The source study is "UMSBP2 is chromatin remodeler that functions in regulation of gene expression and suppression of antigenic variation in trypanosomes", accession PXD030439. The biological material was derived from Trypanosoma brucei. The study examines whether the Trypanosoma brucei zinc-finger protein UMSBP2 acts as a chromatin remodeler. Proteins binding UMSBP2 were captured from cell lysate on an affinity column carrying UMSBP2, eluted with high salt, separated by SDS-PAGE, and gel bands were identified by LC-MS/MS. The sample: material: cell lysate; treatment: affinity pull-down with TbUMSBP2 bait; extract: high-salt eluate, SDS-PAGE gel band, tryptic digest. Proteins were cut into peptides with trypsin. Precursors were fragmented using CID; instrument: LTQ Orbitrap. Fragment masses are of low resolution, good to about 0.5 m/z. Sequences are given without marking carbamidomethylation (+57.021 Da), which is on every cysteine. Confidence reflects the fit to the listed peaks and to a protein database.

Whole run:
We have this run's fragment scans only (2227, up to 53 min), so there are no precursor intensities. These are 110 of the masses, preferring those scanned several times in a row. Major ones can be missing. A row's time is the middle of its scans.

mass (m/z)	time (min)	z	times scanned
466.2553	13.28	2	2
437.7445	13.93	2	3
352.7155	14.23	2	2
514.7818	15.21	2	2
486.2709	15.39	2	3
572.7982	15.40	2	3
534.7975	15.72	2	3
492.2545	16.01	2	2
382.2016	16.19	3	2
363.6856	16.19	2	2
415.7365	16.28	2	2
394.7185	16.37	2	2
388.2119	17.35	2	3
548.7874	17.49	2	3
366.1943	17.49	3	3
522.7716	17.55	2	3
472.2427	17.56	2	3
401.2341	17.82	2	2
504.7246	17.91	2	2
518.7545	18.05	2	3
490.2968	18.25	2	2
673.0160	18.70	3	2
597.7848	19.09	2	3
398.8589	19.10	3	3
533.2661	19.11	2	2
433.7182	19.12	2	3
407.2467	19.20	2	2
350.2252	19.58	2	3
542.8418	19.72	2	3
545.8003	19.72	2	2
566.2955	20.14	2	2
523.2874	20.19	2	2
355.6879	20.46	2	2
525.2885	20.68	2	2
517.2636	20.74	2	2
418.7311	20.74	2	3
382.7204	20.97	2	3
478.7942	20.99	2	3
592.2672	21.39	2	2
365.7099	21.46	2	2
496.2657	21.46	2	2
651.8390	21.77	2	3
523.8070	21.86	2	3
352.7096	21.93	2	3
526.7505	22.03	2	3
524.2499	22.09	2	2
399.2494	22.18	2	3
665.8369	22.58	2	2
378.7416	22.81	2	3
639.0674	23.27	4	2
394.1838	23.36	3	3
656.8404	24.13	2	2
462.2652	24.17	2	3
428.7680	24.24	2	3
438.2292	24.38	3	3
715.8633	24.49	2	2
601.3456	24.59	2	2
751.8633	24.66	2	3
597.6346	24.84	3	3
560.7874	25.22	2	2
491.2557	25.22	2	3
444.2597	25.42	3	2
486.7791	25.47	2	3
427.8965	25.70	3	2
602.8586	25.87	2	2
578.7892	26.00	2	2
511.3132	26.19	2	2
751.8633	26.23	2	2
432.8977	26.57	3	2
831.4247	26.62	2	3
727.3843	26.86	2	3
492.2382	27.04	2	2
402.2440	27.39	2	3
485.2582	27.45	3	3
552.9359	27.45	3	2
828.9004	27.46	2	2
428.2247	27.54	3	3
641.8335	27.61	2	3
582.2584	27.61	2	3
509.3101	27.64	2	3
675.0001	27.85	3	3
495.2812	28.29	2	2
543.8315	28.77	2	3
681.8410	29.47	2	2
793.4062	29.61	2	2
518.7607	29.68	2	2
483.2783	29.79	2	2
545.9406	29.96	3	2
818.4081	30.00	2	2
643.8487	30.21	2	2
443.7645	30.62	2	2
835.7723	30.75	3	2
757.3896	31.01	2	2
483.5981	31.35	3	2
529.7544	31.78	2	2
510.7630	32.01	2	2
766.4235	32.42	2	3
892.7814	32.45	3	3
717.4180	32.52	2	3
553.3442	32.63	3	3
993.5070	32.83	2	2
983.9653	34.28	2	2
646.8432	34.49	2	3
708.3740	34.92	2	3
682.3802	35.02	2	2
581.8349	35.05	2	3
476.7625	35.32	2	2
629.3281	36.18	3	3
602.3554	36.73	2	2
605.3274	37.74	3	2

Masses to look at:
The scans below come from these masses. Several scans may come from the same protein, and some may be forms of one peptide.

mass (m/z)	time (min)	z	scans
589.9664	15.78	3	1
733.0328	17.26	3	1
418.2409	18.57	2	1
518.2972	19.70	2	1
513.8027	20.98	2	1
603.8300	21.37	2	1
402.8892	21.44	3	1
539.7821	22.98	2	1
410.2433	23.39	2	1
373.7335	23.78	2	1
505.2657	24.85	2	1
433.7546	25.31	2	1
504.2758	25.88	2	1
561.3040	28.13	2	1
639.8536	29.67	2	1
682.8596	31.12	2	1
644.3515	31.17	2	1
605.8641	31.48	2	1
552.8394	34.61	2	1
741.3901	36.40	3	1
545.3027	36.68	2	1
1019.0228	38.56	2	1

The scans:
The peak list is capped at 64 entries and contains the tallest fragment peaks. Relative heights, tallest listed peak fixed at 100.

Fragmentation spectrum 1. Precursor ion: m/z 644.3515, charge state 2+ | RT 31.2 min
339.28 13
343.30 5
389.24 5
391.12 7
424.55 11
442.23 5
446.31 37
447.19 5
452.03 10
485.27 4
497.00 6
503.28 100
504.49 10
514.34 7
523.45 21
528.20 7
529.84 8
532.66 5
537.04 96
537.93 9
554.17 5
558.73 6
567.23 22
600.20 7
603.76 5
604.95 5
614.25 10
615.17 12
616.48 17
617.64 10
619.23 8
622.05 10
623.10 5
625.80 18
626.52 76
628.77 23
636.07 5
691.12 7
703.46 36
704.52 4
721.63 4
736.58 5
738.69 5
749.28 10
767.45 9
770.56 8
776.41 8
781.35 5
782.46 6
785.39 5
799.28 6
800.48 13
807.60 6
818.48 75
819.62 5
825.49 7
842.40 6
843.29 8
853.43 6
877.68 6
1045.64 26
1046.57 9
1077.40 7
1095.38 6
Best hit: EIGGLDSIGGTLR
Match confidence: 99%
Annotation:
503.28,y5
818.48,y8
446.31,y4
703.46,y7
1045.64,y11
567.23,b6-H2O
523.45,y11 2+
616.48,y6
800.48,y8-H2O
339.28,b4-H2O
767.45,b8-H2O
1046.57,y11 13C
842.40,b9
447.19,y4 13C
785.39,b8
442.23,a5
819.62,y8 13C
389.24,y3
704.52,y7 13C

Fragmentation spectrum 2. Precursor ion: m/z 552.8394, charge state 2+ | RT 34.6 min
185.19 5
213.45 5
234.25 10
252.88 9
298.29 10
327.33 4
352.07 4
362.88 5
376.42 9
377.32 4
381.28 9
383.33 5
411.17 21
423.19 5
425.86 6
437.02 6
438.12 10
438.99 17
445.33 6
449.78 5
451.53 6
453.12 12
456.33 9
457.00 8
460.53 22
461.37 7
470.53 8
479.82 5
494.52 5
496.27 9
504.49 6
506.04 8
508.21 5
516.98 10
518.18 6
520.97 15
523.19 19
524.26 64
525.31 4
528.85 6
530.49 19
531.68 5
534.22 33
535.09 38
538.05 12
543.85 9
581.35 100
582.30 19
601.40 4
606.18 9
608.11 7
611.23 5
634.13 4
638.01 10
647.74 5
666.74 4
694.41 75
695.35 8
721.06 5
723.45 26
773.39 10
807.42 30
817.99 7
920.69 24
Best hit: ALLLLPSYSK
Match confidence: 99%
Annotation:
581.35,y5
694.41,y6
524.26,b5
807.42,y7
920.69,y8
411.17,b4
582.30,y5 13C
234.25,y2
298.29,b3
543.85,precursor-H2O 2+
695.35,y6 13C
383.33,a4
185.19,b2
525.31,b5 13C

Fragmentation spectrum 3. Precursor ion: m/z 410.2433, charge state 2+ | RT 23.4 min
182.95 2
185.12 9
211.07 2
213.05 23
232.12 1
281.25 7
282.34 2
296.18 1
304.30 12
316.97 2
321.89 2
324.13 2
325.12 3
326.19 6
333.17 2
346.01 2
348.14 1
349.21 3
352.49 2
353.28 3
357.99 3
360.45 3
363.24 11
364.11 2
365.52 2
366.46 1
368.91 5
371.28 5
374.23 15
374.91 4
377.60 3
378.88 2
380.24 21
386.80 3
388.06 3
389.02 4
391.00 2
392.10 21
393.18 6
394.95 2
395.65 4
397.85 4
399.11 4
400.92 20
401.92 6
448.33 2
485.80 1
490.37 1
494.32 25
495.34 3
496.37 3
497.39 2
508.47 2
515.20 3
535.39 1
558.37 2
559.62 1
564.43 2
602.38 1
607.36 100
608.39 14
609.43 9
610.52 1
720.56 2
Best hit: VLIMSTR
Match confidence: 90%
Annotation:
607.36,y5
494.32,y4
213.05,b2
608.39,y5 13C
304.30,y5 2+
363.24,y3
185.12,a2
326.19,b3
495.34,y4 13C
364.11,y3 13C

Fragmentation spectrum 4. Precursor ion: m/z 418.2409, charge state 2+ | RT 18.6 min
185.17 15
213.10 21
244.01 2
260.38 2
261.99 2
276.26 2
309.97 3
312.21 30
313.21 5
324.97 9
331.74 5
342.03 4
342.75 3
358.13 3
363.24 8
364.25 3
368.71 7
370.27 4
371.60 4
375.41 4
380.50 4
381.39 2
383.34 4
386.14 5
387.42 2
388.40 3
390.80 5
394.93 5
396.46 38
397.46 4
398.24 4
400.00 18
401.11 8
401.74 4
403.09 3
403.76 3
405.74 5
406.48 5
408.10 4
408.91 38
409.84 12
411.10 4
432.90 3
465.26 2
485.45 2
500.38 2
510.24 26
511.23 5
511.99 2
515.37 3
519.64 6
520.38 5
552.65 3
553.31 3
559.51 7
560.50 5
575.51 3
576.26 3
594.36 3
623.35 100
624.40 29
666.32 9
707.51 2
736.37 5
Compared with scan 3, the neutral mass is about 16.00 Da heavier. The peaks in common include scan 3's b2 and y3. Moved by the same mass, divided by the ion's charge: that scan's y4 to 510.24, y5 to 623.35, y5 2+ to 312.21.
Best hit: VLIM[+15.9949]STR
Match confidence: 98%
Annotation:
623.35,y5
408.91,precursor-H2O 2+
312.21,y5 2+
624.40,y5 13C
510.24,y4
213.10,b2
185.17,a2
363.24,y3
736.37,y6
511.23,y4 13C
276.26,y2

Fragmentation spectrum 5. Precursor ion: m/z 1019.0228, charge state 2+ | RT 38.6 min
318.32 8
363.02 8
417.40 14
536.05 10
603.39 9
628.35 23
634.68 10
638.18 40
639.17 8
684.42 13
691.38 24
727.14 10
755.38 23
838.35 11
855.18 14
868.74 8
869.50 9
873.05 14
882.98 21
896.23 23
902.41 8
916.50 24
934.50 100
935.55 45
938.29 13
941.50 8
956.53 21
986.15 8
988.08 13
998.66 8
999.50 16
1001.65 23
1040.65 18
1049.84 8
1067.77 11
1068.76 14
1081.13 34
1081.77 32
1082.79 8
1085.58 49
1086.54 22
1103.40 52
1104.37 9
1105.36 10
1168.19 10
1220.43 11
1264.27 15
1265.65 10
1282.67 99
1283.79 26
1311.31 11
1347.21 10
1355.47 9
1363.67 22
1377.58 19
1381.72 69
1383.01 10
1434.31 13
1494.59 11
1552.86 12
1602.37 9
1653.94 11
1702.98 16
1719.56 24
Best hit: VEGVTGLVNSFPFSGEVGNK
Match confidence: 99%
Annotation:
934.50,y9
1282.67,y12
1381.72,y13
1103.40,b11
1085.58,b11-H2O
935.55,y9 13C
638.18,b7-H2O
1081.77,y10
1283.79,y12 13C
691.38,y13 2+
916.50,y9-H2O
628.35,a7
755.38,b8
1363.67,y13-H2O
956.53,b10
1702.98,b17-NH3
417.40,y4
1494.59,y14
1265.65,y12-NH3
869.50,b9
1104.37,b11 13C
603.39,y6
318.32,y3
639.17,b7-H2O 13C
1082.79,y10 13C

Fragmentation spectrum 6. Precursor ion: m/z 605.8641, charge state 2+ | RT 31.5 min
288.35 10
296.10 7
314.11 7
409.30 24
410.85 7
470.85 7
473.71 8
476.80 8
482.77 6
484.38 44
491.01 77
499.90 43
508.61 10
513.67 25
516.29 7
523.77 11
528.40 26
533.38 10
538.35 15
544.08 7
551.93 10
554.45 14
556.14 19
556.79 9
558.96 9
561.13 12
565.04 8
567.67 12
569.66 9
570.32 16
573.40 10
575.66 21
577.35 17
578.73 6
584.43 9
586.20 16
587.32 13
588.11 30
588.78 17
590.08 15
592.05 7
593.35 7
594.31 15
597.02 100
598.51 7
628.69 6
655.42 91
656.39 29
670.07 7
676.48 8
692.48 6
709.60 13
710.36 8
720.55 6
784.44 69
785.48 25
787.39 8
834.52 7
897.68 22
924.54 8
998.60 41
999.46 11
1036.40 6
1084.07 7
Best hit: VLTLEGNPVLR
Match confidence: 99%
Annotation:
597.02,precursor-H2O 2+
655.42,y6
491.01,y9-H2O 2+
784.44,y7
484.38,y4
499.90,y9 2+
998.60,y9
656.39,y6 13C
528.40,a5
785.48,y7 13C
409.30,b4-H2O
897.68,y8
538.35,b5-H2O
999.46,y9 13C
288.35,y2
296.10,b3-H2O
598.51,y5
314.11,b3

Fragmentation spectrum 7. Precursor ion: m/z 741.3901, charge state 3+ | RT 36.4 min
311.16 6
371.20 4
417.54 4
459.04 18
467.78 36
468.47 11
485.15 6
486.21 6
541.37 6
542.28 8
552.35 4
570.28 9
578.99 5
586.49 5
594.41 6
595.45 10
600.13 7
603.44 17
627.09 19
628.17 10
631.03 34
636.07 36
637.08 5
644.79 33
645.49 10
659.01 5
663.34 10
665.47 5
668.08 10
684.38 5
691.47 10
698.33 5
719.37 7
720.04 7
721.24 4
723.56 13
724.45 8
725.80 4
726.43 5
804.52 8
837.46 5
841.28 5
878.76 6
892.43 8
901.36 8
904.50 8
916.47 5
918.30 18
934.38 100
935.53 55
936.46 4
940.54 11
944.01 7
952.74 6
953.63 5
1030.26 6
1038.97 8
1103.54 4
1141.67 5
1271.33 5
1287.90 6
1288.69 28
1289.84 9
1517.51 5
Compared with scan 5, the neutral mass is about 185.12 Da heavier. Shared peaks include scan 5's y6, y9 and y13 2+. Moved by the same mass: that scan's b8 to 940.54 (b10 here), b10 to 1141.67 (b12 here), b11 to 1288.69 (b13 here).
Best hit: GKVEGVTGLVNSFPFSGEVGNK
Match confidence: 99%
Annotation:
934.38,y9
935.53,y9 13C
467.78,y9 2+
636.07,b13-H2O 2+
644.79,b13 2+
1288.69,b13
603.44,y6
940.54,b10
691.47,y13 2+
1289.84,b13 13C
570.28,b6
944.01,b19-H2O 2+
541.37,y10 2+
916.47,y9-H2O
1141.67,b12
684.38,b14-H2O 2+
837.46,y8
552.35,b6-H2O

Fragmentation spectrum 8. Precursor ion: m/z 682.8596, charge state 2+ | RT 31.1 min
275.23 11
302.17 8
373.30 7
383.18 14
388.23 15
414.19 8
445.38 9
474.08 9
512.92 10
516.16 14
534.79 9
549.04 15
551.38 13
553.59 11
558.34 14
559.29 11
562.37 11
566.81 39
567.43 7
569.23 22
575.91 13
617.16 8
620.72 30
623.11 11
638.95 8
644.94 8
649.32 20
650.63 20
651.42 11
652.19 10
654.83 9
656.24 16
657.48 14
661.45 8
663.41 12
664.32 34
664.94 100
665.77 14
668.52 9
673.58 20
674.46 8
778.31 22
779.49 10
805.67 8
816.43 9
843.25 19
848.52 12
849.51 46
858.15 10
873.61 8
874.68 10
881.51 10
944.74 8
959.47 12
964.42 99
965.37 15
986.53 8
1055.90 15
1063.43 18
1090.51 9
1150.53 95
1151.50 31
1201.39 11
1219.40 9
Best hit: ITSVDAENFLGAK
Match confidence: 99%
Annotation:
964.42,y9
1150.53,y11
849.51,y8
566.81,y11-H2O 2+
1151.50,y11 13C
778.31,y7
569.23,b6-H2O
649.32,y6
1063.43,y10
965.37,y9 13C
388.23,y4
383.18,b4-H2O
516.16,b5
575.91,y11 2+
959.47,b9-H2O
275.23,y3
779.49,y7 13C
1090.51,b10
302.17,b3
617.16,y12-H2O 2+
373.30,a4

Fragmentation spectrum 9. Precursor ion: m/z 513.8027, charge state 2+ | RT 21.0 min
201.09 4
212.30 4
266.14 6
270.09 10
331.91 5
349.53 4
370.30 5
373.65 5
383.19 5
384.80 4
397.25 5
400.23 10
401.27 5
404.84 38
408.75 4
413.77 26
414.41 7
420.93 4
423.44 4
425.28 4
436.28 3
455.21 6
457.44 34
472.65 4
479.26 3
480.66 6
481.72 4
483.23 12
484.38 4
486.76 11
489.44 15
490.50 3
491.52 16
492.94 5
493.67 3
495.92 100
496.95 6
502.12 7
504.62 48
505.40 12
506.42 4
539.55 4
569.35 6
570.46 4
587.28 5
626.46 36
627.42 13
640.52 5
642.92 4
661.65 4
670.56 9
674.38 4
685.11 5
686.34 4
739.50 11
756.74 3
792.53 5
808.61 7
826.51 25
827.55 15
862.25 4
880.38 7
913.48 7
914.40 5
Best hit: ISSIGTALHK
Match confidence: 99%
Annotation:
504.62,precursor-H2O 2+
404.84,y8-H2O 2+
626.46,y6
457.44,y9 2+
413.77,y8 2+
826.51,y8
827.55,y8 13C
627.42,y6 13C
739.50,y7
270.09,b3-H2O
913.48,y9
569.35,y5
266.14,y2-H2O
401.27,b4
383.19,b4-H2O
397.25,y3
201.09,b2

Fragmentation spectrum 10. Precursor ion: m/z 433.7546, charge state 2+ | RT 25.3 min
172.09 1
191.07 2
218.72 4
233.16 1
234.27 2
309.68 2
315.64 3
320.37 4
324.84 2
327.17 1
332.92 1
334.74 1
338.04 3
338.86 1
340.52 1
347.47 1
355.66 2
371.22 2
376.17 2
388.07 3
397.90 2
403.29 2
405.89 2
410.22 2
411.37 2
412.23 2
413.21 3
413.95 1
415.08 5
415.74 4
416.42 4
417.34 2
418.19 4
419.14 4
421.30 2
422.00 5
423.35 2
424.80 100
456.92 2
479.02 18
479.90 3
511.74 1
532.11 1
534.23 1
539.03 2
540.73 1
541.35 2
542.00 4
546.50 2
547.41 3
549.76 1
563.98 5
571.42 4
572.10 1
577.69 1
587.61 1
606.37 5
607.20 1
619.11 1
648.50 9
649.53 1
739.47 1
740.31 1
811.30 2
Best hit: no reliable match

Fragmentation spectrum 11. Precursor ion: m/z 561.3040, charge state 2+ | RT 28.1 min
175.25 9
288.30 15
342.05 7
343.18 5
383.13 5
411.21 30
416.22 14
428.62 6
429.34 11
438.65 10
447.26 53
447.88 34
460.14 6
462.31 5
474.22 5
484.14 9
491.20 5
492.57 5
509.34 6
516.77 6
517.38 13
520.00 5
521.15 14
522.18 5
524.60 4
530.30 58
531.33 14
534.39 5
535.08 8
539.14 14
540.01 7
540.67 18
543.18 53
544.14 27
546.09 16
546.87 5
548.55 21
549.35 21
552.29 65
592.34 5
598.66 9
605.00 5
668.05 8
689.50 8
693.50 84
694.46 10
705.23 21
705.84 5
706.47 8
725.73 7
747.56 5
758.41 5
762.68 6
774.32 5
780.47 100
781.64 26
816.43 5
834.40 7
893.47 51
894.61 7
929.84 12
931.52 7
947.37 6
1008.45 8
Best hit: LDLSYNQIR
Match confidence: 99%
Annotation:
780.47,y6
693.50,y5
552.29,precursor-H2O 2+
530.30,y4
447.26,y7 2+
893.47,y7
411.21,b4-H2O
781.64,y6 13C
288.30,y2
531.33,y4 13C
416.22,y3
429.34,b4
694.46,y5 13C
175.25,y1
689.50,b6-NH3
1008.45,y8
834.40,b7
894.61,y7 13C
947.37,b8
816.43,b7-H2O
592.34,b5

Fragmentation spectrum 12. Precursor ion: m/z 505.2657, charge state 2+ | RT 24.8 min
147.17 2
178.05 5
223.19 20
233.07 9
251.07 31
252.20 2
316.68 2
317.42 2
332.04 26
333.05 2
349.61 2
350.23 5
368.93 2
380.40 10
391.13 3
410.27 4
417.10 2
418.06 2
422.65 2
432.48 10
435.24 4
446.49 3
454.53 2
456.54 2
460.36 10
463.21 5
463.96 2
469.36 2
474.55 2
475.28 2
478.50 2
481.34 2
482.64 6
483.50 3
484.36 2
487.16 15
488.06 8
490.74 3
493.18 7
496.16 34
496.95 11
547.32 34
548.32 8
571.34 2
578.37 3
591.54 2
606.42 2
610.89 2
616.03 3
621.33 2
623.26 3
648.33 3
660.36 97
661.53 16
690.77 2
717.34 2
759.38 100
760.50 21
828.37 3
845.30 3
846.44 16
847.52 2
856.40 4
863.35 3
Best hit: YSVIDDAVK
Match confidence: 99%
Annotation:
759.38,y7
660.36,y6
496.16,precursor-H2O 2+
547.32,y5
251.07,b2
332.04,b3-H2O
760.50,y7 13C
223.19,a2
661.53,y6 13C
846.44,y8
380.40,y7 2+
233.07,b2-H2O
548.32,y5 13C
463.21,b4
350.23,b3
435.24,a4
863.35,b8
828.37,y8-H2O
578.37,b5
847.52,y8 13C
147.17,y1

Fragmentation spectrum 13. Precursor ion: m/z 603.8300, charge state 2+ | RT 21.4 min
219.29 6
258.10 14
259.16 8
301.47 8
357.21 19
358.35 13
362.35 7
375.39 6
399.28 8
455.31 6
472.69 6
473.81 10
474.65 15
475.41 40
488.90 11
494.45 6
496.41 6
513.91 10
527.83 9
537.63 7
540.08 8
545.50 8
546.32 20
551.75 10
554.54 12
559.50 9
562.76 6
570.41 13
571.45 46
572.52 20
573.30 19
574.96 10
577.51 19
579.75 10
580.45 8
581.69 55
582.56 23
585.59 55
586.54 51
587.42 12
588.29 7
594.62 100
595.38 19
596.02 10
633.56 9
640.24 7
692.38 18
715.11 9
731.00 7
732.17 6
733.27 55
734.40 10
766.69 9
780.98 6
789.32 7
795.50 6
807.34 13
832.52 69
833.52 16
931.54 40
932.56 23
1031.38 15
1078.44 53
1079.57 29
Best hit: KFVVEEGGVSR
Match confidence: 99%
Annotation:
594.62,precursor-H2O 2+
832.52,y8
733.27,y7
1078.44,y10
475.41,y5
931.54,y9
1079.57,y10 13C
932.56,y9 13C
357.21,b3-H2O
833.52,y8 13C
258.10,b2-H2O
734.40,y7 13C
540.08,y10 2+
789.32,b7
375.39,b3

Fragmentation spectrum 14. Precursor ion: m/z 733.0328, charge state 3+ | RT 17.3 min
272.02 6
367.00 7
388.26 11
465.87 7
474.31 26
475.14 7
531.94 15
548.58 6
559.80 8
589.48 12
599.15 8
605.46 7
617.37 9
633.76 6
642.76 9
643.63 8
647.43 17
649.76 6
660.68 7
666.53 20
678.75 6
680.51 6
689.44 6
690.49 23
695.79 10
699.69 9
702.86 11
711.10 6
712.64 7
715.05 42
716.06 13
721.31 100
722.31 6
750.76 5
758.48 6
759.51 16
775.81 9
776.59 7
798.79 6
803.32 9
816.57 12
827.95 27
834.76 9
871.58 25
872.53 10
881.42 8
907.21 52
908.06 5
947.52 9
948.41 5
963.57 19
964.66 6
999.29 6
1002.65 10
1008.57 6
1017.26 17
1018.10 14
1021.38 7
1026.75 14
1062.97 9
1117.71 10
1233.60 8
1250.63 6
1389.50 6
Best hit: EAALASHKPDDDGDKVQSSVK
Match confidence: 99%
Annotation:
907.21,y17 2+
827.95,y15 2+
474.31,y9 2+
871.58,y16 2+
666.53,y19 3+
963.57,y18 2+
647.43,y6
1017.26,b20-H2O 2+
759.51,y14 2+
531.94,y10 2+
589.48,y11 2+
816.57,b16-H2O 2+
388.26,y7 2+
702.86,b14-H2O 2+
695.79,y13 2+
775.81,b15 2+
642.76,y18 3+
947.52,y9
758.48,y7-NH3
1250.63,b12
999.29,y19 2+
1389.50,y13
680.51,b7
272.02,b3
948.41,y9 13C

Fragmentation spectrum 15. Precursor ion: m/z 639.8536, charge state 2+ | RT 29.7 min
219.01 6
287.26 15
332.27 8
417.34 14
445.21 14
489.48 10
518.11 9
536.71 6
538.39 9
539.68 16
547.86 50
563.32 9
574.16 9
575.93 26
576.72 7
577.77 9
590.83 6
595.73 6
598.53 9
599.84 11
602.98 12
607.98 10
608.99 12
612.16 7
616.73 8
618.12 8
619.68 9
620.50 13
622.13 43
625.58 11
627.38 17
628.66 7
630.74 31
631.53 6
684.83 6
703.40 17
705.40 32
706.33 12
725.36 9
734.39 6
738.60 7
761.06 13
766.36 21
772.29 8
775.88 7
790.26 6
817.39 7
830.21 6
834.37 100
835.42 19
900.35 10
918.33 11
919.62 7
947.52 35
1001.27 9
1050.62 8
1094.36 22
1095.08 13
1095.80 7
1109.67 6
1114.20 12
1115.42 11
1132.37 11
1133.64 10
Best hit: IAFIEESQTIK
Match confidence: 99%
Annotation:
834.37,y7
547.86,y9 2+
947.52,y8
705.40,y6
630.74,precursor-H2O 2+
1094.36,y9
835.42,y7 13C
703.40,b6
445.21,b4
706.33,y6 13C
1132.37,b10
918.33,b8
900.35,b8-H2O
489.48,y4
574.16,b5
772.29,b7-H2O
332.27,b3
817.39,y7-NH3
790.26,b7

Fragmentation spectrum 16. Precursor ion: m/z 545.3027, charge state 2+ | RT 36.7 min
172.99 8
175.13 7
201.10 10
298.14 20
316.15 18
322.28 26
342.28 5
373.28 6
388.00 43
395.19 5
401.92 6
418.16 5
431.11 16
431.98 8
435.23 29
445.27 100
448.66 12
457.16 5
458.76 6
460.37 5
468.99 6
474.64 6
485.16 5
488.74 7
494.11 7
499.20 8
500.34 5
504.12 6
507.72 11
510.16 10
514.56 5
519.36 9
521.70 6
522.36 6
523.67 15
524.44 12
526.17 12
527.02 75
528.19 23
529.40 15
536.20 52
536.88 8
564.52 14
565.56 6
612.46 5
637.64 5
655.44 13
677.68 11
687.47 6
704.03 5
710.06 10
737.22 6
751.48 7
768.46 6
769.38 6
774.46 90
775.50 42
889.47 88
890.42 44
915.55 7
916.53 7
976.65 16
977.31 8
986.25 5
Best hit: LSDPIELFR
Match confidence: 99%
Annotation:
445.27,y7 2+
774.46,y6
889.47,y7
536.20,precursor-H2O 2+
890.42,y7 13C
388.00,y6 2+
775.50,y6 13C
435.23,y3
322.28,y2
298.14,b3-H2O
316.15,b3
976.65,y8
564.52,y4
655.44,b6
526.17,b5
677.68,y5
201.10,b2
175.13,y1
915.55,b8
565.56,y4 13C
768.46,b7
395.19,b4-H2O

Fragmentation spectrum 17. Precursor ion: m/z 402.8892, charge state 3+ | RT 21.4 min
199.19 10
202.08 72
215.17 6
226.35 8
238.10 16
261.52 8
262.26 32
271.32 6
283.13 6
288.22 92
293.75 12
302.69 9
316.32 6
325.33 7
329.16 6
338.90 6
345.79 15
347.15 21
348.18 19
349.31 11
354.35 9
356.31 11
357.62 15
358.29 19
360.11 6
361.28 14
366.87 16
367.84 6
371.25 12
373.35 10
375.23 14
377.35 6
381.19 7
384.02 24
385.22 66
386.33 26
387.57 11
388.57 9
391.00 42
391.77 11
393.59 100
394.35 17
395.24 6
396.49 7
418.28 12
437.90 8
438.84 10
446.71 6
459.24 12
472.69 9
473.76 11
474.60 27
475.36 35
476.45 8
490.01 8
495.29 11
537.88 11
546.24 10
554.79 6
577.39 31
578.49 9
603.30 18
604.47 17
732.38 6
Best hit: KFVVEEGGVSR
Match confidence: 99%
Annotation:
475.36,y5
262.26,y2
474.60,b4
603.30,b5
366.87,b6 2+
238.10,y5 2+ or b4 2+
375.23,b3
361.28,y3
418.28,y4
476.45,y5 13C
732.38,b6

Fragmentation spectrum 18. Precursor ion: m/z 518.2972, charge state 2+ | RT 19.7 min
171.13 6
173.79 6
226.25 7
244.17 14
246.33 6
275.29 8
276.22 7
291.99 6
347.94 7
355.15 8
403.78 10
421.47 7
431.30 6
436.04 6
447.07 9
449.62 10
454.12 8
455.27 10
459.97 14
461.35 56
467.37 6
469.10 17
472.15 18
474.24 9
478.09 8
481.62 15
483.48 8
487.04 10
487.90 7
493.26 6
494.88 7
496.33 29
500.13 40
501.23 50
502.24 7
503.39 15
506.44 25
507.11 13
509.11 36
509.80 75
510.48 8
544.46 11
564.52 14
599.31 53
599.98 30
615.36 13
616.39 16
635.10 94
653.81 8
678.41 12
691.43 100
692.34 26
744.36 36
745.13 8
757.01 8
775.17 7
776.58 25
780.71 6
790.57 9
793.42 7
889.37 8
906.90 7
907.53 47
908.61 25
Best hit: KYEALANVK
Match confidence: 90%
Annotation:
907.53,y8
509.11,precursor-H2O 2+
744.36,y7
908.61,y8 13C
615.36,y6
544.46,y5
474.24,b4-H2O
790.57,b7
275.29,b2-NH3
431.30,y4
291.99,b2
246.33,y2

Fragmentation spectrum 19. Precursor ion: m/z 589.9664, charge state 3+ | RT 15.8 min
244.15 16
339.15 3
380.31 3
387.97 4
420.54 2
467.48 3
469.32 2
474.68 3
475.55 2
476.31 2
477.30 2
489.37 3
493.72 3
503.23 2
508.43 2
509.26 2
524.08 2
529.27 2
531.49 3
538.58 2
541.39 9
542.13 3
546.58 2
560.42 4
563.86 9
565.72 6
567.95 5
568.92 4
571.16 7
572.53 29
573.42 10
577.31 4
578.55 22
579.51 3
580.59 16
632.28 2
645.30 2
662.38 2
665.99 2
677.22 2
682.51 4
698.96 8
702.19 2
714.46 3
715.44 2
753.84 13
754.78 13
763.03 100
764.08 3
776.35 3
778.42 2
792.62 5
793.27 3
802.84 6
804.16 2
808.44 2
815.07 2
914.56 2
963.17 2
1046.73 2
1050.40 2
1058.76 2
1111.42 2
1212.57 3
Best hit: unidentified

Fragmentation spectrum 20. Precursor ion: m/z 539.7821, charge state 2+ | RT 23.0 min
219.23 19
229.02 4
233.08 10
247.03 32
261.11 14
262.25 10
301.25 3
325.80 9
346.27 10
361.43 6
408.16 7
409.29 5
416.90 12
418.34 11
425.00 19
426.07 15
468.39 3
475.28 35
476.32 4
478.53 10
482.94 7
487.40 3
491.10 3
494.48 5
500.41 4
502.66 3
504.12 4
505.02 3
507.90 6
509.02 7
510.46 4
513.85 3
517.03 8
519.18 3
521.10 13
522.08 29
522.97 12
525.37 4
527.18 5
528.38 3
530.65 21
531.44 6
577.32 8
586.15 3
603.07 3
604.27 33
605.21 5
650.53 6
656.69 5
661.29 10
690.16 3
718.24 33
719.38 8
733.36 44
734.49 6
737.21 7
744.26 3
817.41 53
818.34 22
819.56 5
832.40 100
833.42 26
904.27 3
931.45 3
Relative to scan 13, the neutral mass is about 128.10 Da lighter. Shared peaks include that scan's y7, y8 and y9. Moved by the same mass: that scan's b3 to 247.03 (b2 here), b7 to 661.29 (b6 here).
Best hit: FVVEEGGVSR
Match confidence: 99%
Annotation:
832.40,y8
817.41,b8
733.36,y7
475.28,y5 or b4
604.27,y6
718.24,b7
247.03,b2
833.42,y8 13C
818.34,b8 13C
530.65,precursor-H2O 2+
219.23,a2
416.90,y8 2+
418.34,y4
661.29,b6
346.27,b3
719.38,b7 13C
734.49,y7 13C
605.21,y6 13C
931.45,y9

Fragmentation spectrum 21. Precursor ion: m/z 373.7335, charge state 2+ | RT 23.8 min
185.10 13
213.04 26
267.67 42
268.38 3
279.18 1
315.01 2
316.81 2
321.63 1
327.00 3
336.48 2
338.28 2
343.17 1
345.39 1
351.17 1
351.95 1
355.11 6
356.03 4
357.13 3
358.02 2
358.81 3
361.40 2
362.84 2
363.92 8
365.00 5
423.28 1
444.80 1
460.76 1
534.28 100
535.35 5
Best hit: unassigned

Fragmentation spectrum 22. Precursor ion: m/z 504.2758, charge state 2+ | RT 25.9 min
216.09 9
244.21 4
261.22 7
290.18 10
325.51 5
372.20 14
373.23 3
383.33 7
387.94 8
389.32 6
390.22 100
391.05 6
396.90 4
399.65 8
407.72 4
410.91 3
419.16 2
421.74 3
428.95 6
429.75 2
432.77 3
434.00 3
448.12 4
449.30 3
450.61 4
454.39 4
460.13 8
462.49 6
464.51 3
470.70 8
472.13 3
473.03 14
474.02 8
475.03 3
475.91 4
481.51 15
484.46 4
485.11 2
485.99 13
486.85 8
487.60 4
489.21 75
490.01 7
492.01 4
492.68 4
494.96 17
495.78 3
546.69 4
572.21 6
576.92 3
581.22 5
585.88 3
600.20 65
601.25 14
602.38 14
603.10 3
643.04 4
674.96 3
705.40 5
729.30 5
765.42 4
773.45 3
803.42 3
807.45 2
Best hit: ELYLVENK
Match confidence: 90%
Annotation:
390.22,y3
489.21,y4
600.20,b5-H2O
601.25,b5-H2O 13C
372.20,y3-H2O
490.01,y4 13C
261.22,y2
391.05,y3 13C
729.30,b6-H2O
765.42,y6

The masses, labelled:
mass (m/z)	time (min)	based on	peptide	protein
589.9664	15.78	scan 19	unassigned	-
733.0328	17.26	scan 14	EAALASHKPDDDGDKVQSSVK	Uncharacterized protein (Q382F5)
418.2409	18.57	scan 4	VLIM[+15.9949]STR	Uncharacterized protein (Q382F5)
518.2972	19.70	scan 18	KYEALANVK	Tb06.26G9.40
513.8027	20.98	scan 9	ISSIGTALHK	Tb05.29K2.820
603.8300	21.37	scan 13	KFVVEEGGVSR	Uncharacterized protein (Q382F5)
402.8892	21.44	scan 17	KFVVEEGGVSR	Uncharacterized protein (Q382F5)
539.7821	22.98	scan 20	FVVEEGGVSR	Uncharacterized protein (Q382F5)
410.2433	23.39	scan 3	VLIMSTR	Uncharacterized protein (Q382F5)
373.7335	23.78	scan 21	unassigned	-
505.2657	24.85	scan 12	YSVIDDAVK	Uncharacterized protein (Q382F5)
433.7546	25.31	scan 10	unassigned	-
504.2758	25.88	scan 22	ELYLVENK	Tb05.29K2.820
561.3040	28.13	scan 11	LDLSYNQIR	Tb05.29K2.820
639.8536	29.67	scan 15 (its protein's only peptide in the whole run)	IAFIEESQTIK	Protein-serine/threonine kinase (Q4GZB8) (rests on one peptide)
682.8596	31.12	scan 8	ITSVDAENFLGAK	Tb05.29K2.820
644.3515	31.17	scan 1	EIGGLDSIGGTLR	Tb05.29K2.820
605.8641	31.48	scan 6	VLTLEGNPVLR	Leucine-rich repeat protein (LRRP) (Q38B07)
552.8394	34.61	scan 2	ALLLLPSYSK	Tb06.26G9.40
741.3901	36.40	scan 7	GKVEGVTGLVNSFPFSGEVGNK	Uncharacterized protein (Q382F5)
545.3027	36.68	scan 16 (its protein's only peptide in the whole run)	LSDPIELFR	PRMT7 (rests on one peptide)
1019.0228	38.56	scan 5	VEGVTGLVNSFPFSGEVGNK	Uncharacterized protein (Q382F5)

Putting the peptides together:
- Scans 1, 8, 9, 11 and 22: 5 peptides of Protein phosphatase 1, regulatory subunit, putative (Tb05.29K2.820, Q57VV4). These scans cover residues 165-194, 240-249 and 263-275 of its 403 residues.
- Scans 2 and 18: 2 peptides of Tetratricopeptide repeat domain 5 (Tb06.26G9.40, Q587E6). These scans cover residues 16-24 and 63-72 of its 418 residues.
- Scans 3, 4, 5, 7, 12, 13, 14, 17 and 20: 7 peptides of Uncharacterized protein (Tb11.01.5380, Q382F5). These scans cover residues 79-87, 90-100, 124-144, 250-256 and 309-330 of its 384 residues.